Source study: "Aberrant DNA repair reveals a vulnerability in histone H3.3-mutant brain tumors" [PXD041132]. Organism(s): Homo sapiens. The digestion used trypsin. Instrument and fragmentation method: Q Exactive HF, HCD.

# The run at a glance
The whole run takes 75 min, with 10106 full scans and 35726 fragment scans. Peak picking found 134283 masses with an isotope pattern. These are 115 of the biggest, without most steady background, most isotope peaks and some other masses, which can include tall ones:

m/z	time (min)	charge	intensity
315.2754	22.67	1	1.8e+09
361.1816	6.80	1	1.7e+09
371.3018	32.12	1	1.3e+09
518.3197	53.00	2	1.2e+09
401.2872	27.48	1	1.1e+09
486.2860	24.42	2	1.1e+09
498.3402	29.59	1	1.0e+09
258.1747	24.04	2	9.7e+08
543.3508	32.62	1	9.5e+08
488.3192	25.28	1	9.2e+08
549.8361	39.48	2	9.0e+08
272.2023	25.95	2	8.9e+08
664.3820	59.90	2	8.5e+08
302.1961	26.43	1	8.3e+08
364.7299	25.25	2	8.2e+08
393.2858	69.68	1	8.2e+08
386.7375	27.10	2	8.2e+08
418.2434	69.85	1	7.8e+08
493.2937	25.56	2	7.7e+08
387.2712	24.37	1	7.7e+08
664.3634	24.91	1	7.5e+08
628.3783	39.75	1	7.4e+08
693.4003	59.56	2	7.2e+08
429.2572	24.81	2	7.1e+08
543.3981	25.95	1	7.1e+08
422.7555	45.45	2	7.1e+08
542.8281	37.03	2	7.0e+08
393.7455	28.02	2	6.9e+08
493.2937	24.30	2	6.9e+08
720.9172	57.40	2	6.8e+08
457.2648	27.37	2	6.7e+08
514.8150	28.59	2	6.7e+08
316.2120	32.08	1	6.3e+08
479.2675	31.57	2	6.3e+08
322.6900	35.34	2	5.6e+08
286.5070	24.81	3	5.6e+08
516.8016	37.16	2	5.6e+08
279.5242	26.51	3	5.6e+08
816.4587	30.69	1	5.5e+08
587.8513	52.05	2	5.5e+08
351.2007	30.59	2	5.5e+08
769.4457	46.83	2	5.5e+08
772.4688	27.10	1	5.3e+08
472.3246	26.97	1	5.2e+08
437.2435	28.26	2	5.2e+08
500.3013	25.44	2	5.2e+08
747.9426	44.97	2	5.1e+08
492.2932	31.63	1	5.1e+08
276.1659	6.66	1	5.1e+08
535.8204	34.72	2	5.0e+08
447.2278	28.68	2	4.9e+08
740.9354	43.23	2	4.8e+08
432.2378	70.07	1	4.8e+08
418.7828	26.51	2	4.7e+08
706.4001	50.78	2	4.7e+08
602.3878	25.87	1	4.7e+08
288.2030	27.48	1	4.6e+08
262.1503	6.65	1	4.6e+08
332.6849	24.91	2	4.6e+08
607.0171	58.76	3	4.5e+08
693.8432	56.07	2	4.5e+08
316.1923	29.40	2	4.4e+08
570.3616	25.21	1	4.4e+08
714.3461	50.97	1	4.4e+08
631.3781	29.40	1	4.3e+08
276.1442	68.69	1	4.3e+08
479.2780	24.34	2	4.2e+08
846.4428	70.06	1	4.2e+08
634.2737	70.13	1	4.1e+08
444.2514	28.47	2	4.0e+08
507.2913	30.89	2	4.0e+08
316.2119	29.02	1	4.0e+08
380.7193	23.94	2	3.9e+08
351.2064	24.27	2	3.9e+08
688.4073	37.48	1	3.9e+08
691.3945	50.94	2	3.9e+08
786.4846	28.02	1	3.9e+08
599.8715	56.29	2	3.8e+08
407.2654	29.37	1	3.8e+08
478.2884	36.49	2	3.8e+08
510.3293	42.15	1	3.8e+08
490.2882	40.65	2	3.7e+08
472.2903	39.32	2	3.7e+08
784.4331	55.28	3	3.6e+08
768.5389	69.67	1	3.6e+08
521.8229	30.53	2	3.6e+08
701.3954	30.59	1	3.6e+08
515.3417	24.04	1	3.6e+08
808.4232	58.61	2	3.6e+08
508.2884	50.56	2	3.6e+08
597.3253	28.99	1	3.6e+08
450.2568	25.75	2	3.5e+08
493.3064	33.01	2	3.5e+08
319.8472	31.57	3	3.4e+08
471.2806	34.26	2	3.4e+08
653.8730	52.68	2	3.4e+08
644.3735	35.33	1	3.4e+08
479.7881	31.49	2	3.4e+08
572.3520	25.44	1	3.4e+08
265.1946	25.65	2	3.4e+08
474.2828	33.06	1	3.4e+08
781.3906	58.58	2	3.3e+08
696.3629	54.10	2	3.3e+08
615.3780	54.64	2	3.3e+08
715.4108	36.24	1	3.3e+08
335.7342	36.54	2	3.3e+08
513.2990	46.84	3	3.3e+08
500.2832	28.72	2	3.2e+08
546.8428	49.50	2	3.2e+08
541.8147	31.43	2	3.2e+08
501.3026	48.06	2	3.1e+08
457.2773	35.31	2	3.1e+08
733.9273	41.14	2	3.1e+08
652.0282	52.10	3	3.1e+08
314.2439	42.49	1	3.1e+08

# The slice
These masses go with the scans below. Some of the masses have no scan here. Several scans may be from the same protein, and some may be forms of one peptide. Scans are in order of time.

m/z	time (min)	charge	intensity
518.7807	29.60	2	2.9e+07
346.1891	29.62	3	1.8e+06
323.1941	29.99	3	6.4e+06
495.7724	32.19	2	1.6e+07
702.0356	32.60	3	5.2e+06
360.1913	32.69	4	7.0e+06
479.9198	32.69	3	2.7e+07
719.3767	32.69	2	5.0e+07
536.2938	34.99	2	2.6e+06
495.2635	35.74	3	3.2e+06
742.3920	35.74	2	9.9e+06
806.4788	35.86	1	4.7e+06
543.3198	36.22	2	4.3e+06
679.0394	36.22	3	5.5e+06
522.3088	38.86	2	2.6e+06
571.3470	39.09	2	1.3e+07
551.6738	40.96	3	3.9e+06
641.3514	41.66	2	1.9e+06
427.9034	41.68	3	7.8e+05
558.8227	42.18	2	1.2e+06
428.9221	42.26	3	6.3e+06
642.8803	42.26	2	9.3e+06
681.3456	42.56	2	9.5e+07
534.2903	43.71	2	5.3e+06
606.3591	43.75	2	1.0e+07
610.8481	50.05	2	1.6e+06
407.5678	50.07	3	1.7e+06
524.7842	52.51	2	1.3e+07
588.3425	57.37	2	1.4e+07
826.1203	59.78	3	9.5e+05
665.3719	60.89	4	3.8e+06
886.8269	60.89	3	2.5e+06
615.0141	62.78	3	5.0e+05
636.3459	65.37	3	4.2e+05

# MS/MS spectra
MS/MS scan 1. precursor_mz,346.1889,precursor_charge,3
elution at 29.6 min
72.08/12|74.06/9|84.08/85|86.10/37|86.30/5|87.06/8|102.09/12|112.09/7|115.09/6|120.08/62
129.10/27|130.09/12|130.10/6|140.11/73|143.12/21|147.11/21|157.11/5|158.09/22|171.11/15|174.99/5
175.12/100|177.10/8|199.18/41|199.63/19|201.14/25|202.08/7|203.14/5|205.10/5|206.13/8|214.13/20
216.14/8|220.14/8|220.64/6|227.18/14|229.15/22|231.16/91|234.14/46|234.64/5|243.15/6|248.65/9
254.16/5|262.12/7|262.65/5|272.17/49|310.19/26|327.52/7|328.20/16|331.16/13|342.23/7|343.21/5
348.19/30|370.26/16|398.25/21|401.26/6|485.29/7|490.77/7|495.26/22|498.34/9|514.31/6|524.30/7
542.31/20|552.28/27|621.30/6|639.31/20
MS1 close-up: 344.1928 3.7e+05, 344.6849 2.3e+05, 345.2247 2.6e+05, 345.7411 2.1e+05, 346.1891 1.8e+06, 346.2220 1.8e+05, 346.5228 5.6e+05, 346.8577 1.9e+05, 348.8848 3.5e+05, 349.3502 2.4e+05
Interpretation: RGK[Propionyl]SGFNSK
Assignment confidence: 90%
From: Heterogeneous nuclear ribonucleoproteins C1/C2 (HNRNPC, P07910) (or a close relative)
Explained peaks: 74.06 (y1++) | 84.08 (imm K-NH3) | 87.06 (imm N) | 112.09 (imm R-NH3) | 120.08 (imm F) | 129.10 (y1-H2O) | 130.09 (y1-NH3) | 147.11 (y1) | 199.63 (b3++) | 214.13 (b2) | 216.14 (y2-H2O) | 234.14 (y2) | 243.15 (b4++) | 262.65 (b5-H2O++) | 331.16 (y3-NH3) | 348.19 (y3) | 370.26 (a3) | 398.25 (b3) | 485.29 (b4) | 495.26 (y4) | 514.31 (a5) | 524.30 (b5-H2O) | 542.31 (b5) | 552.28 (y5) | 621.30 (y6-H2O) | 639.31 (y6)

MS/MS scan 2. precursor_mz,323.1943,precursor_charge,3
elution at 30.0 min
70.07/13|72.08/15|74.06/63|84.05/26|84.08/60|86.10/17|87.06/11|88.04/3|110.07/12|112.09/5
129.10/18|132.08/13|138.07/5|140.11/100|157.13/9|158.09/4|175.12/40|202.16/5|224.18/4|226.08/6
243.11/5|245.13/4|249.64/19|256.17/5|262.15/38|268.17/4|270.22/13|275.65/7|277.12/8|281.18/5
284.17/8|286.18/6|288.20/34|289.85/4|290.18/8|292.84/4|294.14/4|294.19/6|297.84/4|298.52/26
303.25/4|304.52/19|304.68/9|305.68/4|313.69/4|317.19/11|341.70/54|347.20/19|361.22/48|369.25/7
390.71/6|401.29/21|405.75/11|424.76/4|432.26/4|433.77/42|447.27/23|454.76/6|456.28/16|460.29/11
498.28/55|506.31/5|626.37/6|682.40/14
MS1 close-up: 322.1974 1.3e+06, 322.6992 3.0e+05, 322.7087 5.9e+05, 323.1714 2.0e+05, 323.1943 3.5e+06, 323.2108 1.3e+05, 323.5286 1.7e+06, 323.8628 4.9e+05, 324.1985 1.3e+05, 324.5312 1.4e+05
Interpretation: TK[Propionyl]K[Propionyl]HVSR
Assignment confidence: 90%
From: Large ribosomal subunit protein eL34 (RPL34, P49207)
Explained peaks: 72.08 (imm V) | 74.06 (a1) | 110.07 (imm H) | 112.09 (imm R-NH3) | 158.09 (y1-NH3) | 175.12 (y1) | 245.13 (y2-NH3) | 249.64 (y4++) | 262.15 (y2) | 268.17 (b2-H2O) | 286.18 (b2) | 317.19 (p-H2O+++) | 341.70 (y5++) | 361.22 (y3) | 424.76 (y6-H2O++) | 433.77 (y6++) | 498.28 (y4) | 506.31 (internal-K[Propionyl]K[Propionyl]H) | 682.40 (y5)

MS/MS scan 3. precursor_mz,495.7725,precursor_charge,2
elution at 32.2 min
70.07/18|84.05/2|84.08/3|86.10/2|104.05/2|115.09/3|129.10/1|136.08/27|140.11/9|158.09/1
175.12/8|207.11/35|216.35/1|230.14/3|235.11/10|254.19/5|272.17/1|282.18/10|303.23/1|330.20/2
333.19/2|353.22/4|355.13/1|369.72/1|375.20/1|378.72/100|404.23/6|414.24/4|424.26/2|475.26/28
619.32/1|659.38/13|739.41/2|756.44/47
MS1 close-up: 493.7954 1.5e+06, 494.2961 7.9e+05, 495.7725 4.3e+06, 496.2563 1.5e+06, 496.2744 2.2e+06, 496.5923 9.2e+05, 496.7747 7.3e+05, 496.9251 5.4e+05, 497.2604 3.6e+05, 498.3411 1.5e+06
Interpretation: YAPK[Propionyl]AASAR
Assignment confidence: 90%
From: Mesencephalic astrocyte-derived neurotrophic factor (MANF, P55145)
Explained peaks: 70.07 (imm P) | 136.08 (imm Y) | 158.09 (y1-NH3) | 175.12 (y1) | 207.11 (a2) | 235.11 (b2) | 254.19 (internal-PK[Propionyl]-CO) | 282.18 (internal-PK[Propionyl]) | 330.20 (y6++) | 333.19 (y3) | 353.22 (internal-APK[Propionyl]) | 369.72 (y7-H2O++) | 378.72 (y7++) | 404.23 (y4) | 414.24 (y8++) | 424.26 (internal-APK[Propionyl]A) | 475.26 (y5) | 659.38 (y6) | 739.41 (y7-NH3) | 756.44 (y7)

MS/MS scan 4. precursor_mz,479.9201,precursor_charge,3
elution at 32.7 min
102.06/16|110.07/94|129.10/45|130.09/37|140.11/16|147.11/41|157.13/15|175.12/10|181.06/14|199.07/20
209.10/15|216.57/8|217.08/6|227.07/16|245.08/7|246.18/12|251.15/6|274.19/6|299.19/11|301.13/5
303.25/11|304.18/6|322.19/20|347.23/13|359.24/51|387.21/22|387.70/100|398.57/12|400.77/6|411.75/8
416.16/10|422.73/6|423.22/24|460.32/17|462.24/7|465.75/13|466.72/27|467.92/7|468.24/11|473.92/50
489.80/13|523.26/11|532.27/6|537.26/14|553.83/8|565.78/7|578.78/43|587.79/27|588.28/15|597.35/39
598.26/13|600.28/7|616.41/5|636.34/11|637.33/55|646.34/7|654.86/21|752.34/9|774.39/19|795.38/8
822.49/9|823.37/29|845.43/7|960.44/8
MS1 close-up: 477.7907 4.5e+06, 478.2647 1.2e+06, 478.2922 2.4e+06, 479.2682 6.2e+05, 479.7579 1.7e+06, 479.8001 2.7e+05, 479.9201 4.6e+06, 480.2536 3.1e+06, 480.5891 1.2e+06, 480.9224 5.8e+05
Interpretation: EDSQRPGAHLTVK
Assignment confidence: 99%
From: Heterogeneous nuclear ribonucleoprotein A1 (HNRNPA1, P09651) (or a close relative)
Explained peaks: 102.06 (a1) | 110.07 (imm H) | 129.10 (y1-H2O) | 130.09 (y1-NH3) | 147.11 (y1) | 209.10 (internal-AH) | 217.08 (a2) | 227.07 (b2-H2O) | 245.08 (b2) | 246.18 (y2) | 251.15 (internal-HL) | 299.19 (y5++) | 322.19 (internal-AHL) | 347.23 (y3) | 398.57 (y11+++) | 411.75 (y8++) | 460.32 (y4) | 473.92 (p-H2O+++) | 489.80 (y9++) | 537.26 (b10-H2O++) | 553.83 (y10++) | 587.79 (b11-H2O++) | 588.28 (b11-NH3++) | 597.35 (y11++) | 598.26 (b5-H2O) | 654.86 (y12++) | 752.34 (b7-H2O) | 822.49 (y8) | 823.37 (b8-H2O) | 960.44 (b9-H2O)

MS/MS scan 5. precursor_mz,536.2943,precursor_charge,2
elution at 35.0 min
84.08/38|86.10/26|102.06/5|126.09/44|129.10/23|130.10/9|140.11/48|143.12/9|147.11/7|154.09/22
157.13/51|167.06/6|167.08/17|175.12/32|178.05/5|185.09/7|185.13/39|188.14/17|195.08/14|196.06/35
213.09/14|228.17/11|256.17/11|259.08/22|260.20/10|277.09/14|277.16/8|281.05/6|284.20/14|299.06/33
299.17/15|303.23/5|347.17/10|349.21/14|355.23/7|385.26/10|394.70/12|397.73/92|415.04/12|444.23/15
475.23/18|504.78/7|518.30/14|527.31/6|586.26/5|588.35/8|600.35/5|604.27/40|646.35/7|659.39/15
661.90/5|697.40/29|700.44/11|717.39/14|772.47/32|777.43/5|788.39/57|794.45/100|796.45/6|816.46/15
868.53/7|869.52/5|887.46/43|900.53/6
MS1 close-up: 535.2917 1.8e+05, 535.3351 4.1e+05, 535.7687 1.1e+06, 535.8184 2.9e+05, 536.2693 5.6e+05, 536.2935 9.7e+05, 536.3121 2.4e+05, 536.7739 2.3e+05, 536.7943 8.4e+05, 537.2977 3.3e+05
Interpretation: ALVK[Propionyl]EQGDR
Assignment confidence: 90%
From: Coronin-1B (CORO1B, Q9BR76)
Explained peaks: 86.10 (imm L/I) | 102.06 (imm E) | 157.13 (a2) | 175.12 (y1) | 185.13 (b2) | 284.20 (b3) | 347.17 (y3) | 394.70 (y6++) | 444.23 (y7++) | 475.23 (y4) | 586.26 (y5-H2O) | 604.27 (y5) | 788.39 (y6) | 887.46 (y7)

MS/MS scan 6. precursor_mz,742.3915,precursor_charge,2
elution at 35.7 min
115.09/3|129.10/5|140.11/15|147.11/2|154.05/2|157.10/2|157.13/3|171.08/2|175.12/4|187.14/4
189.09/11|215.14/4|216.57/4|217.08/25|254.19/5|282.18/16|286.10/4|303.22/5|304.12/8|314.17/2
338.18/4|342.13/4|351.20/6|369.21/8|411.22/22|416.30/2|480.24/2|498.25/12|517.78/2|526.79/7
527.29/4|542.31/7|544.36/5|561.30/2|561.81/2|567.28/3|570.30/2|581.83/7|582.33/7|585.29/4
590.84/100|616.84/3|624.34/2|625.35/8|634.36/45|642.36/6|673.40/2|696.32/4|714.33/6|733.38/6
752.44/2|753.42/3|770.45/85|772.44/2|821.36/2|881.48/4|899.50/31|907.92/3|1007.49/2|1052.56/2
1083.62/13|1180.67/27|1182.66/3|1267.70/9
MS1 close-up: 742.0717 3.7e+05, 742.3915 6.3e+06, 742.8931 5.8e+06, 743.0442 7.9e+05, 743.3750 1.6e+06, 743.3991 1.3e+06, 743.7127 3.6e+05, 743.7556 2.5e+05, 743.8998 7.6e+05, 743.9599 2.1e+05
Interpretation: SESPK[Propionyl]EPEQLRK
Assignment confidence: 90%
From: Heterogeneous nuclear ribonucleoprotein A1 (HNRNPA1, P09651) (or a close relative)
Explained peaks: 129.10 (y1-H2O) | 147.11 (y1) | 189.09 (a2) | 217.08 (b2) | 254.19 (internal-PK[Propionyl]-CO) | 282.18 (internal-PK[Propionyl]) | 286.10 (b3-H2O) | 303.22 (y2) | 304.12 (b3) | 314.17 (internal-K[Propionyl]E) | 351.20 (internal-SPK[Propionyl]-H2O) | 369.21 (internal-SPK[Propionyl]) | 411.22 (internal-PK[Propionyl]E) | 416.30 (y3) | 498.25 (internal-ESPK[Propionyl]) | 542.31 (y8++) | 544.36 (y4) | 567.28 (b5-H2O) | 581.83 (y9-H2O++) | 582.33 (y9-NH3++) | 585.29 (b5) | 590.84 (y9++) | 624.34 (internal-PEQLR) | 625.35 (y10-H2O++) | 634.36 (y10++) | 673.40 (y5) | 696.32 (b6-H2O) | 714.33 (b6) | 733.38 (p-H2O++) | 752.44 (y6-H2O) | 753.42 (y6-NH3) | 770.45 (y6) | 881.48 (y7-H2O) | 899.50 (y7) | 1083.62 (y8) | 1180.67 (y9) | 1267.70 (y10)

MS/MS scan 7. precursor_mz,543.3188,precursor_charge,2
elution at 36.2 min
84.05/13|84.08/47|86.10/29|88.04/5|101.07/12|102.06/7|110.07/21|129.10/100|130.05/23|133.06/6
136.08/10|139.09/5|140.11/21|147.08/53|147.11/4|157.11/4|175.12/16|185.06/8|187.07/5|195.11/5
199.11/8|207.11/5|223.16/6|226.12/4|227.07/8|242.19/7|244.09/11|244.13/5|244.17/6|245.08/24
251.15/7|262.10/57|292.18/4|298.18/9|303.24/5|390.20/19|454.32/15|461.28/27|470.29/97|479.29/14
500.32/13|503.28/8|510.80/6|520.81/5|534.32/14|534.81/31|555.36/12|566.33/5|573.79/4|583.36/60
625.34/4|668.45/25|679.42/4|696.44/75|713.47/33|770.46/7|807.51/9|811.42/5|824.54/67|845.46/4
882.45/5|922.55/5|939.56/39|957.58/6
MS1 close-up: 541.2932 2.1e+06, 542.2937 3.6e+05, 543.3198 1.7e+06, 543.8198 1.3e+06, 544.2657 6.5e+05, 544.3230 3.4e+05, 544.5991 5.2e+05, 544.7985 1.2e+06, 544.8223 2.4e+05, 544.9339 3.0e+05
Interpretation: LRK[Propionyl]EIQDK
Assignment confidence: 85%
Alternative assignments: anything else (15%)
From: Centromere-associated protein E (CENPE, Q02224)
Explained peaks: 84.05 (imm E-H2O) | 84.08 (imm K-NH3) | 86.10 (imm L/I) | 88.04 (imm D) | 101.07 (imm Q) | 102.06 (imm E) | 129.10 (y1-H2O) | 147.11 (y1) | 244.13 (y2-H2O) | 292.18 (b4++) | 390.20 (y3) | 454.32 (b3) | 503.28 (y4) | 534.32 (p-H2O++) | 534.81 (p-NH3++) | 555.36 (a4) | 566.33 (b4-NH3) | 583.36 (b4) | 668.45 (a5) | 696.44 (b5)

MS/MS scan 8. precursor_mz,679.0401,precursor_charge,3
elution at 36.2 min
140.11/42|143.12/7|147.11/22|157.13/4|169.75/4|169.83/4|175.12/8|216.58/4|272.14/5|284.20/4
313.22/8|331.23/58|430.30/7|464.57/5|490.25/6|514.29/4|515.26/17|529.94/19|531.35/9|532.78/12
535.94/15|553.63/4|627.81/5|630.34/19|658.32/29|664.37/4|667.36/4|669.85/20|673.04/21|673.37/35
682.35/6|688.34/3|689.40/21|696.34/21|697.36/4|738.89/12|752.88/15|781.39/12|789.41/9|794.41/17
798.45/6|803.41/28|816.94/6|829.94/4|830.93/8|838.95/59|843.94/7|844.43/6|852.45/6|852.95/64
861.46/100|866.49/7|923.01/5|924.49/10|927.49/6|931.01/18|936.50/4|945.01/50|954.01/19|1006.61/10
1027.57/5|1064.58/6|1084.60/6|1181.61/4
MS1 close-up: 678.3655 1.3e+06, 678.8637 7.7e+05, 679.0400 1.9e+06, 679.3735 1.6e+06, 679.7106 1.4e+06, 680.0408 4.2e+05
Interpretation: AVSREDSQRPGAHLTVK[Propionyl]K
Assignment confidence: 40%
Alternative assignments: anything else (60%)
From: Heterogeneous nuclear ribonucleoprotein A1 (HNRNPA1, P09651) (or a close relative), if the peptide is right
Explained peaks: 143.12 (a2) | 147.11 (y1) | 284.20 (internal-VK[Propionyl]) | 313.22 (y2-H2O) | 331.23 (y2) | 430.30 (y3) | 515.26 (b9++) | 531.35 (y4) | 627.81 (b12++) | 658.32 (b6) | 673.04 (p-H2O+++) | 673.37 (p-NH3+++) | 689.40 (y12++) | 696.34 (b13++) | 752.88 (b14++) | 794.41 (b15-H2O++) | 803.41 (b15++) | 843.94 (b16-H2O++) | 844.43 (b16-NH3++) | 852.95 (b16++) | 924.49 (y16-NH3++) | 936.50 (b17-NH3++) | 945.01 (b17++) | 1006.61 (y9)

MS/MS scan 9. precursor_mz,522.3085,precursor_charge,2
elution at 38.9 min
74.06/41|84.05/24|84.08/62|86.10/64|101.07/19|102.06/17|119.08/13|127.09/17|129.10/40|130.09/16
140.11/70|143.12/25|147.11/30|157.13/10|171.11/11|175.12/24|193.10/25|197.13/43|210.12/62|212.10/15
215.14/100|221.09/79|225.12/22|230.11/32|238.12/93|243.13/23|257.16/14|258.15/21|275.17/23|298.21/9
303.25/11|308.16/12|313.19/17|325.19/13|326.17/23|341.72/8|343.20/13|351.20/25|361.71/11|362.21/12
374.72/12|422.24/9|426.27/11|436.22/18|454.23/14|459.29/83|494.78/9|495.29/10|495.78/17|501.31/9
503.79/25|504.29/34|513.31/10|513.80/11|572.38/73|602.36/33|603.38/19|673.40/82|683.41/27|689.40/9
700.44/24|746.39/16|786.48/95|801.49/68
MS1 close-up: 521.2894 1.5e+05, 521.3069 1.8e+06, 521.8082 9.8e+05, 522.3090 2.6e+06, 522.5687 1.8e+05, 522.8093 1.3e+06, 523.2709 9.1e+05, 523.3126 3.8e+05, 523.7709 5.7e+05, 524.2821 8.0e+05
Interpretation: ELTQIK[Propionyl]QK
Assignment confidence: 90%
From: Heterogeneous nuclear ribonucleoproteins C1/C2 (HNRNPC, P07910) (or a close relative)
Explained peaks: 74.06 (imm T) | 84.05 (imm E-H2O) | 84.08 (imm K-NH3) | 86.10 (imm L/I) | 101.07 (imm Q) | 102.06 (a1) | 129.10 (y1-H2O) | 130.09 (y1-NH3) | 147.11 (y1) | 215.14 (a2) | 225.12 (b2-H2O) | 243.13 (b2) | 257.16 (y2-H2O) | 258.15 (y2-NH3) | 275.17 (y2) | 325.19 (internal-LTQ-H2O) | 326.17 (b3-H2O) | 343.20 (internal-LTQ) | 426.27 (internal-QIK[Propionyl]) | 454.23 (b4-H2O) | 459.29 (y3) | 513.31 (p-H2O++) | 572.38 (y4) | 683.41 (y5-NH3) | 700.44 (y5) | 801.49 (y6)

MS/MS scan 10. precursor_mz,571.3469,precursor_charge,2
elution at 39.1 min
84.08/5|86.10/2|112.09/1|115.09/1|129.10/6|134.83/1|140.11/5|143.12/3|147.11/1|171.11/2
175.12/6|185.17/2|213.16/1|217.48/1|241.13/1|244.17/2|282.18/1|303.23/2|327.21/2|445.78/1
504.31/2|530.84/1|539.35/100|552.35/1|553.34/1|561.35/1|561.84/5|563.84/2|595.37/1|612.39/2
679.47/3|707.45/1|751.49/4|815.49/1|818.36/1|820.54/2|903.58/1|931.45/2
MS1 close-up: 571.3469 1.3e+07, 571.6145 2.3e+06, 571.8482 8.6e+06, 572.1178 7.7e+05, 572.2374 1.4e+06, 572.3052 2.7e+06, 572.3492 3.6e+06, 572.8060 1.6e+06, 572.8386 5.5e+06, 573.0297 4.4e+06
Interpretation: AVRPK[Propionyl]VLM[Oxidation]R
Assignment confidence: 35%
Alternative assignments: anything else (65%)
From: Large ribosomal subunit protein eL34 (RPL34, P49207), if the peptide is right
Explained peaks: 86.10 (imm L/I) | 112.09 (imm R-NH3) | 143.12 (a2) | 171.11 (b2) | 175.12 (y1) | 327.21 (b3) | 539.35 (p-CH4SO++) | 707.45 (b6) | 751.49 (y6-CH4SO) | 815.49 (y6) | 820.54 (b7) | 903.58 (b8-CH4SO)

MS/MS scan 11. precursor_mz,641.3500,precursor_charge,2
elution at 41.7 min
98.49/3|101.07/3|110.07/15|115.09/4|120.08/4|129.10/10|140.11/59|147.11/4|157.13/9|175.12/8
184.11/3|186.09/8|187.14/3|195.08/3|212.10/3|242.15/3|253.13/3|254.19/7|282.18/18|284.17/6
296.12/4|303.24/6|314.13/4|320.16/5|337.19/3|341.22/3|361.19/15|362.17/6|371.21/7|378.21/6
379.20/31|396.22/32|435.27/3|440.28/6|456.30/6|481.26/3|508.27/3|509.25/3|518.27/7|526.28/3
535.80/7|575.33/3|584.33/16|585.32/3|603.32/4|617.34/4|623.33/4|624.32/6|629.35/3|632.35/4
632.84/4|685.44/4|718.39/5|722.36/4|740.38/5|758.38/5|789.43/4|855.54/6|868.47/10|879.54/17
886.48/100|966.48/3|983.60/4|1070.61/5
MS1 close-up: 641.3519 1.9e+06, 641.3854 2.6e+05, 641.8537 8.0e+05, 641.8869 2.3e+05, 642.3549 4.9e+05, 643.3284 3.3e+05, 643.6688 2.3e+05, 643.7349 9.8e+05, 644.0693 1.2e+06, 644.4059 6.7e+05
Interpretation: NPK[Propionyl]PATVFSHK
Assignment confidence: 90%
From: GPI-anchor transamidase (PIGK, Q92643)
Explained peaks: 110.07 (imm H) | 120.08 (imm F) | 129.10 (y1-H2O) | 147.11 (y1) | 184.11 (a2) | 195.08 (b2-NH3) | 212.10 (b2) | 254.19 (internal-PK[Propionyl]-CO) | 282.18 (internal-PK[Propionyl]) | 284.17 (y2) | 371.21 (y3) | 378.21 (b3-H2O) | 379.20 (b3-NH3) | 396.22 (b3) | 518.27 (y4) | 535.80 (y9++) | 575.33 (y10-H2O++) | 584.33 (y10++) | 603.32 (internal-PATVFS) | 617.34 (y5) | 632.35 (p-H2O++) | 632.84 (p-NH3++) | 718.39 (y6) | 789.43 (y7) | 868.47 (y8-H2O) | 886.48 (y8) | 1070.61 (y9)

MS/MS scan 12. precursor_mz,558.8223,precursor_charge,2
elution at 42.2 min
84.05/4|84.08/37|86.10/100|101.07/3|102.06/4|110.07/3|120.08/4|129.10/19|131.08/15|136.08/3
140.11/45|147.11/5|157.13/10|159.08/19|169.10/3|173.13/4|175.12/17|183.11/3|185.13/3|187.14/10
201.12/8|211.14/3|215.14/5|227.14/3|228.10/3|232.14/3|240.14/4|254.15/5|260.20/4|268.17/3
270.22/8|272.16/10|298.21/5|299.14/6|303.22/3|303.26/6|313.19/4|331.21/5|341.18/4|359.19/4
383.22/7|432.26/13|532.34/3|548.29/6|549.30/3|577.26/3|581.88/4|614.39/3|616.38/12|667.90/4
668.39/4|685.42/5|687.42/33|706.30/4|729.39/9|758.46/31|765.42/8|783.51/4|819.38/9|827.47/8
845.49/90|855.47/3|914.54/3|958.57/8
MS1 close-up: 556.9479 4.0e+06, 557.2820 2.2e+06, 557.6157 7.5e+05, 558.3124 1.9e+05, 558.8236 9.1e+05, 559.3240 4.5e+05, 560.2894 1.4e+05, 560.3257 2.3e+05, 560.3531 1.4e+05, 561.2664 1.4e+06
Interpretation: SAISAAK[Propionyl]TGVR
Assignment confidence: 90%
From: Nucleolar and spindle-associated protein 1 (NUSAP1, Q9BXS6)
Explained peaks: 86.10 (imm L/I) | 131.08 (a2) | 157.13 (internal-AI-CO) | 159.08 (b2) | 173.13 (internal-IS-CO) | 175.12 (y1) | 183.11 (internal-IS-H2O) | 185.13 (internal-AI) | 201.12 (internal-IS) | 254.15 (b3-H2O) | 272.16 (b3) | 331.21 (y3) | 341.18 (b4-H2O) | 359.19 (b4) | 432.26 (y4) | 616.38 (y5) | 687.42 (y6) | 758.46 (y7) | 845.49 (y8) | 958.57 (y9)

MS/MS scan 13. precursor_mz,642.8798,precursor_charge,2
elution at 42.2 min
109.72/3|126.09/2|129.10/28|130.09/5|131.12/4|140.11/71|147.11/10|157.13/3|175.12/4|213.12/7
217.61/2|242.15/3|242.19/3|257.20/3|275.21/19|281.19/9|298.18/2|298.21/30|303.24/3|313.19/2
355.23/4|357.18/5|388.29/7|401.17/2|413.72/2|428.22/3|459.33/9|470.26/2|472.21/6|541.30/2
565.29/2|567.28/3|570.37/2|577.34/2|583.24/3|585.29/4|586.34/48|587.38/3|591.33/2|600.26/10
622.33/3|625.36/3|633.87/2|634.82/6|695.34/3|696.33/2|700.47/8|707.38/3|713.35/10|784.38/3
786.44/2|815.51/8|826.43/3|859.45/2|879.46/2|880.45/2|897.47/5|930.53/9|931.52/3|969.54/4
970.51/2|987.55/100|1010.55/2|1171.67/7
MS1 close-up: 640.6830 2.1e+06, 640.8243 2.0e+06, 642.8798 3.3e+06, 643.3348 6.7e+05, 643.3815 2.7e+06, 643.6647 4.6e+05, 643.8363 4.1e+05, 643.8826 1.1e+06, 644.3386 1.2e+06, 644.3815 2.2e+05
Interpretation: LK[Propionyl]GDDLQAIKK
Assignment confidence: 90%
From: Heterogeneous nuclear ribonucleoproteins C1/C2 (HNRNPC, P07910)
Explained peaks: 129.10 (y1-H2O) | 130.09 (y1-NH3) | 147.11 (y1) | 242.15 (internal-K[Propionyl]G) | 242.19 (internal-IK) | 257.20 (y2-H2O) | 275.21 (y2) | 281.19 (b2-NH3) | 298.21 (b2) | 313.19 (internal-LQA) | 355.23 (b3) | 357.18 (internal-K[Propionyl]GD) | 388.29 (y3) | 401.17 (internal-GDDL) | 413.72 (b7++) | 428.22 (internal-DLQA) | 459.33 (y4) | 470.26 (b4) | 472.21 (internal-K[Propionyl]GDD) | 567.28 (b5-H2O) | 577.34 (y10-H2O++) | 585.29 (b5) | 586.34 (y10++) | 587.38 (y5) | 700.47 (y6) | 815.51 (y7) | 826.43 (b7) | 879.46 (b8-H2O) | 880.45 (b8-NH3) | 897.47 (b8) | 930.53 (y8) | 969.54 (y9-H2O) | 987.55 (y9) | 1010.55 (b9) | 1171.67 (y10)

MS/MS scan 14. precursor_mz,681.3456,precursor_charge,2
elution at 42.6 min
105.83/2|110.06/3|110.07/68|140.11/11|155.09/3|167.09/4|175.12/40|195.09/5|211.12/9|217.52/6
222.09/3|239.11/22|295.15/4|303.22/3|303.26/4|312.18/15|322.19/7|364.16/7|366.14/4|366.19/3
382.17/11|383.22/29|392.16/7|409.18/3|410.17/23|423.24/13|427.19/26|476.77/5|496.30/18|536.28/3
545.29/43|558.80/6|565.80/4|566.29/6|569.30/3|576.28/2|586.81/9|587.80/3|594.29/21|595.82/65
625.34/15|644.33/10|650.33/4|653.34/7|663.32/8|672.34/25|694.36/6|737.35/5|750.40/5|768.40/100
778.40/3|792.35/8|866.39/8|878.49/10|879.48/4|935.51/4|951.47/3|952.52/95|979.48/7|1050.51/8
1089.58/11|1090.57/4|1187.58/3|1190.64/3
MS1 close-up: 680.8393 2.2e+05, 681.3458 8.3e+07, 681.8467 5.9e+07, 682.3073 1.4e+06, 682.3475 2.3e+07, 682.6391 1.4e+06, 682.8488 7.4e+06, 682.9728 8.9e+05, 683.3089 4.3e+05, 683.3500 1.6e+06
Interpretation: not identified

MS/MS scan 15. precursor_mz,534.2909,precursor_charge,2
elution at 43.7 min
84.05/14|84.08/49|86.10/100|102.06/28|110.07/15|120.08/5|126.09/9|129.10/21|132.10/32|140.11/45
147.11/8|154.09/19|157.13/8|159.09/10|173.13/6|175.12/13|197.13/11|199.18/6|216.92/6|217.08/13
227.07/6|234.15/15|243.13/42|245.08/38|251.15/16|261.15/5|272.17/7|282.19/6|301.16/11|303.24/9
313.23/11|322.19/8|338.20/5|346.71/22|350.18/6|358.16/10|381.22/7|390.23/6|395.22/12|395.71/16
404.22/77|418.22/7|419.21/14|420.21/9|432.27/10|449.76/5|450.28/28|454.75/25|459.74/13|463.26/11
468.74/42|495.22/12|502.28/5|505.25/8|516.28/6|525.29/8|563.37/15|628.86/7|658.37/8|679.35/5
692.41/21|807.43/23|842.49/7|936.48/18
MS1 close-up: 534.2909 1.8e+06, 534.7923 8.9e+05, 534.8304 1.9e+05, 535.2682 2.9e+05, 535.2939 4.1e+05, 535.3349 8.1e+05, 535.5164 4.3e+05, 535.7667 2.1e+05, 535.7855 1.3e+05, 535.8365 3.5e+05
Interpretation: KK[Propionyl]HLEDEL
Assignment confidence: 60%
Alternative assignments: K[Propionyl]KHLEDEL (30%)
The peaks do not settle the modification site.
From: Thioredoxin domain-containing protein 12 (TXNDC12, O95881)
Explained peaks for the leading candidate: 84.05 (imm E-H2O) | 84.08 (imm K-NH3) | 86.10 (imm L/I) | 102.06 (imm E) | 110.07 (imm H) | 132.10 (y1) | 217.08 (internal-ED-CO) | 227.07 (internal-ED-H2O) | 243.13 (y2-H2O) | 245.08 (internal-ED) | 251.15 (internal-HL) | 261.15 (y2) | 282.19 (b4++) | 313.23 (b2) | 322.19 (internal-K[Propionyl]H) | 338.20 (b5-NH3++) | 346.71 (b5++) | 358.16 (y3-H2O) | 395.22 (b6-H2O++) | 395.71 (b6-NH3++) | 404.22 (b6++) | 432.27 (b3-H2O) | 450.28 (b3) | 459.74 (b7-H2O++) | 468.74 (b7++) | 495.22 (internal-HLED) | 525.29 (p-H2O++) | 563.37 (b4) | 692.41 (b5) | 807.43 (b6) | 936.48 (b7)

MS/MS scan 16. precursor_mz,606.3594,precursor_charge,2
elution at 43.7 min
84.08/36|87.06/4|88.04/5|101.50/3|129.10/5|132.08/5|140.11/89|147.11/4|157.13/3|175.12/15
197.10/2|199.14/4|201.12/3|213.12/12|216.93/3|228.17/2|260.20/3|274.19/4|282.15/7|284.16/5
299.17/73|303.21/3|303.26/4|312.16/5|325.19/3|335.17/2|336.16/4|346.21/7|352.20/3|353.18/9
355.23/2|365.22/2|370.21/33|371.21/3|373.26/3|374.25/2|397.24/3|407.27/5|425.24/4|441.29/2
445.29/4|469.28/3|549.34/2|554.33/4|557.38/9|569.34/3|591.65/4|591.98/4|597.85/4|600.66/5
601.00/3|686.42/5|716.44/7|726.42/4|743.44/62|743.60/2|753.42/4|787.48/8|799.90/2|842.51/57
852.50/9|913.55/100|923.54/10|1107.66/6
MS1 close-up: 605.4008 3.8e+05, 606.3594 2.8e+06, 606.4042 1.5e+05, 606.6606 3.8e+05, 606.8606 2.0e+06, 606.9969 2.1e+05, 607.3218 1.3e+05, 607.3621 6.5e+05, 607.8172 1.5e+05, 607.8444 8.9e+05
Interpretation: NK[Propionyl]AVGEK[Propionyl]VVR
Assignment confidence: 90%
From: NADH dehydrogenase [ubiquinone] 1 alpha subcomplex subunit 9, mitochondrial (NDUFA9, Q16795)
Explained peaks: 87.06 (a1) | 175.12 (y1) | 199.14 (internal-VV) | 274.19 (y2) | 282.15 (b2-NH3) | 299.17 (b2) | 352.20 (b3-H2O) | 353.18 (b3-NH3) | 355.23 (internal-K[Propionyl]AV) | 370.21 (b3) | 373.26 (y3) | 441.29 (a4) | 469.28 (b4) | 549.34 (y9++) | 557.38 (y4) | 597.85 (p-NH3++) | 686.42 (y5) | 726.42 (y6-NH3) | 743.44 (y6) | 842.51 (y7) | 913.55 (y8)

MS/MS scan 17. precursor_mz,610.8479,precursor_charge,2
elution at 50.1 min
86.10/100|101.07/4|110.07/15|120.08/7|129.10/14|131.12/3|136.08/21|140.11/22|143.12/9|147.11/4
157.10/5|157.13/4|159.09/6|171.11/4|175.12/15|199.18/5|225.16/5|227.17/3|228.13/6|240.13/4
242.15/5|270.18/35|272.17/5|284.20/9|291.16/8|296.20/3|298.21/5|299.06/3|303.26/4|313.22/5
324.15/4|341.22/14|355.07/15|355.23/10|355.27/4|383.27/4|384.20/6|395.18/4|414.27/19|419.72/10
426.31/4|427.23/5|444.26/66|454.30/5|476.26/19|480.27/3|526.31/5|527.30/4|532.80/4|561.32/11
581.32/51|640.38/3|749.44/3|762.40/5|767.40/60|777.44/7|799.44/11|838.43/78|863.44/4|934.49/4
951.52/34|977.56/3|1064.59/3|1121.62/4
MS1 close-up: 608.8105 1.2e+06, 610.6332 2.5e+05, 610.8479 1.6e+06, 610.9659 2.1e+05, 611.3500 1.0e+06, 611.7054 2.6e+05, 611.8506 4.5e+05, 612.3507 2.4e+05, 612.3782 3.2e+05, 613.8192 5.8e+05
Interpretation: VGIIAWHPTAR
Assignment confidence: 99%
From: Coronin-1B (CORO1B, Q9BR76)
Explained peaks: 86.10 (imm L/I) | 110.07 (imm H) | 129.10 (a2) | 143.12 (internal-GI-CO) | 157.10 (b2) | 159.09 (imm W) | 171.11 (internal-GI) | 175.12 (y1) | 199.18 (internal-II-CO) | 227.17 (internal-II) | 270.18 (b3) | 284.20 (internal-GII) | 291.16 (y5++) | 298.21 (internal-IIA) | 324.15 (internal-WH) | 355.27 (a4) | 383.27 (b4) | 384.20 (y6++) | 395.18 (internal-AWH) | 419.72 (y7++) | 426.31 (a5) | 427.23 (y4-NH3) | 444.26 (y4) | 454.30 (b5) | 476.26 (y8++) | 532.80 (y9++) | 561.32 (y10++) | 581.32 (y5) | 640.38 (b6) | 749.44 (a7) | 767.40 (y6) | 777.44 (b7) | 838.43 (y7) | 934.49 (y8-NH3) | 951.52 (y8) | 1121.62 (y10)

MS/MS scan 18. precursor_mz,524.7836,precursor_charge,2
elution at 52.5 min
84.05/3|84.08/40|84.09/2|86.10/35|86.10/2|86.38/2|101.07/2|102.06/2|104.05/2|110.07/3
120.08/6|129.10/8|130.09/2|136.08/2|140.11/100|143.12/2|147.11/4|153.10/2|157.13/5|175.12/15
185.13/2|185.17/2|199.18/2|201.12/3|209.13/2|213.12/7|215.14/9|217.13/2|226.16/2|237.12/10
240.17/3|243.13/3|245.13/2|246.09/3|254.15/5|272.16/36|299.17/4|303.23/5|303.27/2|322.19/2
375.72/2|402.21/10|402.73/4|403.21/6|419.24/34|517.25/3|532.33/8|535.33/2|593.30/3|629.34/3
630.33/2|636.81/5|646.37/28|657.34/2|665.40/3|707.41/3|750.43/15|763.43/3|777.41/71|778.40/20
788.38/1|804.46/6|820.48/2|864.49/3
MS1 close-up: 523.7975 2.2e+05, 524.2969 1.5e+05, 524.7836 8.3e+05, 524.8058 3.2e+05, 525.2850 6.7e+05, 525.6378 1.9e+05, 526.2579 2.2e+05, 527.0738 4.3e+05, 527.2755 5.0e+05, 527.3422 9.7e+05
Interpretation: SK[Propionyl]MNIPFR
Assignment confidence: 90%
From: Phosphoserine aminotransferase (PSAT1, Q9Y617)
Explained peaks: 86.10 (imm L/I) | 104.05 (imm M) | 120.08 (imm F) | 175.12 (y1) | 217.13 (internal-PF-CO) | 245.13 (internal-PF) | 246.09 (internal-MN) | 254.15 (b2-H2O) | 272.16 (b2) | 322.19 (y2) | 402.21 (y3-NH3) | 403.21 (b3) | 419.24 (y3) | 517.25 (b4) | 532.33 (y4) | 629.34 (y5-NH3) | 630.33 (b5) | 646.37 (y5) | 777.41 (y6)

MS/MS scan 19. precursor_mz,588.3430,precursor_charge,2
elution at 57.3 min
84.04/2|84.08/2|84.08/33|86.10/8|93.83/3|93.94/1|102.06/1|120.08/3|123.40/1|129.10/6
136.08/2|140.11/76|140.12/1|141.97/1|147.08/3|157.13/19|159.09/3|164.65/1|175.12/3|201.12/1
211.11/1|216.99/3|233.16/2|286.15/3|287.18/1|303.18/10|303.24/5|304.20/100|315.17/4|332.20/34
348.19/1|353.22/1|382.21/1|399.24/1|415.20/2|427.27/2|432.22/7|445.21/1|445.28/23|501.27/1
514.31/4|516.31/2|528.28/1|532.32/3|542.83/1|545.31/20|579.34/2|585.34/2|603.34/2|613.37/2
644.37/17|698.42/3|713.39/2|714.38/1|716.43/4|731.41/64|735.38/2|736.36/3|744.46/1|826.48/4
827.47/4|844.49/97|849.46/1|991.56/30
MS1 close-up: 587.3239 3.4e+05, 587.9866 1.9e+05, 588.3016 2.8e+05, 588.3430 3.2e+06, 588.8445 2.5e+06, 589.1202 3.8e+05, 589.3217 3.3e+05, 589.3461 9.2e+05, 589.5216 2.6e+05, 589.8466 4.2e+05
Interpretation: K[Propionyl]FLSVLERQ
Assignment confidence: 90%
From: Epoxide hydrolase 1 (EPHX1, P07099)
Explained peaks: 84.04 (imm E-H2O) | 86.10 (imm L/I) | 102.06 (imm E) | 120.08 (imm F) | 147.08 (y1) | 157.13 (a1) | 201.12 (internal-LS) | 286.15 (y2-NH3) | 303.18 (y2) | 304.20 (a2) | 315.17 (b2-NH3) | 332.20 (b2) | 348.19 (internal-FLS) | 399.24 (internal-LER) | 415.20 (y3-NH3) | 427.27 (b3-H2O) | 432.22 (y3) | 445.28 (b3) | 514.31 (b4-H2O) | 528.28 (y4-NH3) | 532.32 (b4) | 545.31 (y4) | 579.34 (p-H2O++) | 613.37 (b5-H2O) | 644.37 (y5) | 713.39 (y6-H2O) | 714.38 (y6-NH3) | 731.41 (y6) | 744.46 (b6) | 826.48 (y7-H2O) | 827.47 (y7-NH3) | 844.49 (y7) | 991.56 (y8)

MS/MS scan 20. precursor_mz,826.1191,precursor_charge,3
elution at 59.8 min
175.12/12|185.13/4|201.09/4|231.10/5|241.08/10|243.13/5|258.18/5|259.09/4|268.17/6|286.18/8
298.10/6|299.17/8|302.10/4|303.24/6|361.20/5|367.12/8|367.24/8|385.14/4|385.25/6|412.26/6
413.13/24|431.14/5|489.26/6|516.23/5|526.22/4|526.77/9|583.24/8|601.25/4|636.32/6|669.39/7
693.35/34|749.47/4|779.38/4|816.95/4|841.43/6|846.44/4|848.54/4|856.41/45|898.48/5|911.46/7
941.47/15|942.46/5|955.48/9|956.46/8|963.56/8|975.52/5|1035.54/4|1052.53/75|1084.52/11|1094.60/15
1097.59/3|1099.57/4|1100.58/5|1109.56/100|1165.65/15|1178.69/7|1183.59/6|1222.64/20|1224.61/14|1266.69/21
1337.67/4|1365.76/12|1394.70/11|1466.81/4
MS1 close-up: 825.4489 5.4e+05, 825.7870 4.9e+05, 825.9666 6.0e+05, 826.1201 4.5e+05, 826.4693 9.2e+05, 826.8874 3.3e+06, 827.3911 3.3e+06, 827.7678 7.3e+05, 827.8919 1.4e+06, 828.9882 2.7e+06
Interpretation: IANLLKPDK[Propionyl]EIVQDGDHMIIR with an M+2 precursor
Assignment confidence: 40%
Alternative assignments: anything else (60%)
From: Retinol-binding protein 1 (RBP1, P09455), if the peptide is right
Explained peaks: 175.12 (y1) | 185.13 (b2) | 299.17 (b3) | 367.24 (b7-NH3++) | 412.26 (b4) | 669.39 (y5) | 841.43 (y7) | 911.46 (y15++) | 956.46 (y8) | 975.52 (y16++) | 1084.52 (y9) | 1178.69 (b10) | 1183.59 (y10)

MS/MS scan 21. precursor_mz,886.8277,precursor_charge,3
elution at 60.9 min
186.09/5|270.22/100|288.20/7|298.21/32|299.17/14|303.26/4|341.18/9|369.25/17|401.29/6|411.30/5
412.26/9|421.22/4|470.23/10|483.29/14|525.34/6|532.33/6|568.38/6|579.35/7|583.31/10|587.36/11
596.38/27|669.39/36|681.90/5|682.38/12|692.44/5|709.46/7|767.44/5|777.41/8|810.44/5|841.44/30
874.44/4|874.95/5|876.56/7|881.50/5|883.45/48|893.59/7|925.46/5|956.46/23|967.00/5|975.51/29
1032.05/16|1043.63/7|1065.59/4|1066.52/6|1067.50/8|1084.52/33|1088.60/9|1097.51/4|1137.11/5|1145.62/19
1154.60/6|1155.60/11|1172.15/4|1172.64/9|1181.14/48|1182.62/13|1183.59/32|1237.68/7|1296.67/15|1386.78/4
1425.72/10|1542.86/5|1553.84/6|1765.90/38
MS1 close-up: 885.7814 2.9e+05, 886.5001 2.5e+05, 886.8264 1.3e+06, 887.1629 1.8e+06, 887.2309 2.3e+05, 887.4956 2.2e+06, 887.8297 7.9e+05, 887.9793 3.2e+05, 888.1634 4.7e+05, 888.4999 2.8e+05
Interpretation: K[Propionyl]IANLLK[Propionyl]PDKEIVQDGDHMIIR
Assignment confidence: 90%
From: Retinol-binding protein 1 (RBP1, P09455)
Explained peaks: 186.09 (internal-AN) | 270.22 (a2) | 288.20 (y2) | 298.21 (b2) | 299.17 (internal-IAN) | 341.18 (internal-PDK) | 369.25 (b3) | 401.29 (y3) | 411.30 (internal-LLK[Propionyl]) | 412.26 (internal-IANL) | 421.22 (y7++) | 470.23 (y8-NH3++) | 483.29 (b4) | 525.34 (internal-NLLK[Propionyl]) | 532.33 (y4) | 568.38 (a5) | 579.35 (b5-NH3) | 583.31 (internal-PDKEI) | 596.38 (b5) | 669.39 (y5) | 681.90 (b11++) | 682.38 (internal-PDKEIV) | 692.44 (b6-NH3) | 709.46 (b6) | 777.41 (y13++) | 841.44 (y7) | 874.44 (y15-H2O++) | 876.56 (b7-NH3) | 883.45 (y15++) | 893.59 (b7) | 956.46 (y8) | 967.00 (y16-NH3++) | 975.51 (y16++) | 1032.05 (y17++) | 1066.52 (y9-H2O) | 1067.50 (y9-NH3) | 1084.52 (y9) | 1088.60 (y18++) | 1137.11 (y19-NH3++) | 1145.62 (y19++) | 1181.14 (y20++) | 1183.59 (y10) | 1237.68 (y21++) | 1296.67 (y11) | 1425.72 (y12) | 1765.90 (y15)

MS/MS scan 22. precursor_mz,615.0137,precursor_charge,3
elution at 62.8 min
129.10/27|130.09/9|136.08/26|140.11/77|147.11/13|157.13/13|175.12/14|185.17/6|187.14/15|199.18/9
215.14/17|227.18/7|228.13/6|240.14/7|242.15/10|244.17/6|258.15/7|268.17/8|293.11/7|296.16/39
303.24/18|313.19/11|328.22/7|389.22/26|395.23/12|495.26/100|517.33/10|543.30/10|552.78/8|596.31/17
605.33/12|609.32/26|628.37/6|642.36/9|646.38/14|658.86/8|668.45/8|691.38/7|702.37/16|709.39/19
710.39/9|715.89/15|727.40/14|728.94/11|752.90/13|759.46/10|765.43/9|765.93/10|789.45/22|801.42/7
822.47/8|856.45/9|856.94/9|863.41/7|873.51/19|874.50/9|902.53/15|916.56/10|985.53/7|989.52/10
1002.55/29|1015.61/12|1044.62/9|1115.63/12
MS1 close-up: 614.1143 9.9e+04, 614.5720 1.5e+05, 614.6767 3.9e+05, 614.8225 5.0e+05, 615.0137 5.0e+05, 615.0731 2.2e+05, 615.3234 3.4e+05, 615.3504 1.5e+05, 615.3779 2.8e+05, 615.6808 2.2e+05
Interpretation: QK[Propionyl]VDSLLENLEKIEK with an M+1 precursor
Assignment confidence: 90%
From: Heterogeneous nuclear ribonucleoproteins C1/C2 (HNRNPC, P07910) (or a close relative)
Explained peaks: 129.10 (y1-H2O) | 130.09 (y1-NH3) | 147.11 (y1) | 258.15 (y2-H2O) | 296.16 (b2-NH3) | 313.19 (b2) | 395.23 (b3-NH3) | 517.33 (y4) | 596.31 (b5-H2O) | 628.37 (y5-H2O) | 646.38 (y5) | 709.39 (b6-H2O) | 710.39 (b6-NH3) | 715.89 (y12++) | 727.40 (b6) | 759.46 (y6) | 765.43 (y13++) | 822.47 (b7-H2O) | 873.51 (y7) | 985.53 (y8-NH3) | 1002.55 (y8) | 1115.63 (y9)

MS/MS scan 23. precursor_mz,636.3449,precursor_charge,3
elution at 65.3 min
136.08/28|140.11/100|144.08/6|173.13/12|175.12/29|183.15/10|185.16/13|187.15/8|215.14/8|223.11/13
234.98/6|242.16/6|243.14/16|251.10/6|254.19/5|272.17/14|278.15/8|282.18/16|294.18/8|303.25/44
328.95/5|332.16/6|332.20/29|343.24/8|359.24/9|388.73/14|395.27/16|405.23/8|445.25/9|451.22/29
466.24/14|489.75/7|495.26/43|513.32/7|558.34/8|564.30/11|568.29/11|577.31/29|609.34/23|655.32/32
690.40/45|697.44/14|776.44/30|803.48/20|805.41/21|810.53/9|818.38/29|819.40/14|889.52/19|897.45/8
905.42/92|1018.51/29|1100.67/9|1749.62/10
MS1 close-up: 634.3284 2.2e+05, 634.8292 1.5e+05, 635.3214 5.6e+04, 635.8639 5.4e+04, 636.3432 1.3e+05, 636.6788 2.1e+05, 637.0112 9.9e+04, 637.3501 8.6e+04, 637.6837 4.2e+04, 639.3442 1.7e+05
Interpretation: FK[Propionyl]YPK[Propionyl]LISYSYMVR
Assignment confidence: 80%
Alternative assignments: anything else (20%)
From: Epoxide hydrolase 1 (EPHX1, P07099), if the peptide is right
Explained peaks: 136.08 (imm Y) | 175.12 (y1) | 332.20 (b2) | 388.73 (b5++) | 395.27 (internal-PK[Propionyl]L) | 405.23 (y3) | 445.25 (internal-K[Propionyl]YP) | 451.22 (internal-ISYS) | 495.26 (b3) | 568.29 (y4) | 655.32 (y5) | 776.44 (b5) | 818.38 (y6) | 889.52 (b6) | 905.42 (y7) | 1018.51 (y8)

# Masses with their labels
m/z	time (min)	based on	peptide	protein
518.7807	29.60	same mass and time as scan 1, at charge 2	RGK[Propionyl]SGFNSK	HNRNPC (or a close relative)
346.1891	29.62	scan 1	RGK[Propionyl]SGFNSK	HNRNPC (or a close relative)
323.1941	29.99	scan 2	TK[Propionyl]K[Propionyl]HVSR	RPL34
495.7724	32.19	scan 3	YAPK[Propionyl]AASAR	MANF
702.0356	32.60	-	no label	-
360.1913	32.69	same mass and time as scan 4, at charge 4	EDSQRPGAHLTVK	HNRNPA1 (or a close relative)
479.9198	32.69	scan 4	EDSQRPGAHLTVK	HNRNPA1 (or a close relative)
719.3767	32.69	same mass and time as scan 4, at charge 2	EDSQRPGAHLTVK	HNRNPA1 (or a close relative)
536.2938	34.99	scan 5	ALVK[Propionyl]EQGDR	CORO1B
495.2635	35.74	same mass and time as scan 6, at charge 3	SESPK[Propionyl]EPEQLRK	HNRNPA1 (or a close relative)
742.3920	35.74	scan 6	SESPK[Propionyl]EPEQLRK	HNRNPA1 (or a close relative)
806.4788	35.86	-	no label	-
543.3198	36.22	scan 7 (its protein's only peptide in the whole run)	LRK[Propionyl]EIQDK	CENPE (rests on one peptide)
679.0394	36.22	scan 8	AVSREDSQRPGAHLTVK[Propionyl]K (only a guess)	HNRNPA1 (or a close relative), if the peptide is right
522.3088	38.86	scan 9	ELTQIK[Propionyl]QK	HNRNPC (or a close relative)
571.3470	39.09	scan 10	AVRPK[Propionyl]VLM[Oxidation]R (only a guess)	RPL34, if the peptide is right
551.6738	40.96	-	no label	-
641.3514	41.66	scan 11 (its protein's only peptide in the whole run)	NPK[Propionyl]PATVFSHK	PIGK (rests on one peptide)
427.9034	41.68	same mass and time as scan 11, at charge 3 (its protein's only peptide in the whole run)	NPK[Propionyl]PATVFSHK	PIGK (rests on one peptide)
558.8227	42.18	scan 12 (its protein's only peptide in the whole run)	SAISAAK[Propionyl]TGVR	NUSAP1 (rests on one peptide)
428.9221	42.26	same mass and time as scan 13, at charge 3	LK[Propionyl]GDDLQAIKK	HNRNPC
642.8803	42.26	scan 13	LK[Propionyl]GDDLQAIKK	HNRNPC
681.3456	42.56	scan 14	no label	-
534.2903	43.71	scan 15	KK[Propionyl]HLEDEL (site uncertain)	TXNDC12
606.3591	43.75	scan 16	NK[Propionyl]AVGEK[Propionyl]VVR	NDUFA9
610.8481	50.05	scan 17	VGIIAWHPTAR	CORO1B
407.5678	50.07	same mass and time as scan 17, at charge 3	VGIIAWHPTAR	CORO1B
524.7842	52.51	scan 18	SK[Propionyl]MNIPFR	PSAT1
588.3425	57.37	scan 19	K[Propionyl]FLSVLERQ	EPHX1
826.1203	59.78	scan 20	IANLLKPDK[Propionyl]EIVQDGDHMIIR with an M+2 precursor (only a guess)	RBP1, if the peptide is right
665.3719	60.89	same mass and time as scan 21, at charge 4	K[Propionyl]IANLLK[Propionyl]PDKEIVQDGDHMIIR	RBP1
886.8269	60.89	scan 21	K[Propionyl]IANLLK[Propionyl]PDKEIVQDGDHMIIR	RBP1
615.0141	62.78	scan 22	QK[Propionyl]VDSLLENLEKIEK with an M+1 precursor	HNRNPC (or a close relative)
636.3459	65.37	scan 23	FK[Propionyl]YPK[Propionyl]LISYSYMVR (uncertain)	EPHX1, if the peptide is right

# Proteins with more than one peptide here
- Scans 1, 9, 13 and 22: 4 peptides of Heterogeneous nuclear ribonucleoproteins C1/C2 (HNRNPC, P07910). These scans cover residues 168-176 and 188-219 of its 306 residues. 3 of the peptides could also come from a close relative.
- Scans 4 and 6: 2 peptides of Heterogeneous nuclear ribonucleoprotein A1 (HNRNPA1, P09651). These scans cover residues 4-15 and 93-105 of its 372 residues. Each could also come from a close relative. Scan 8 may belong here too.
- Scans 5 and 17: 2 peptides of Coronin-1B (CORO1B, Q9BR76). These scans cover residues 135-145 and 465-473 of its 489 residues.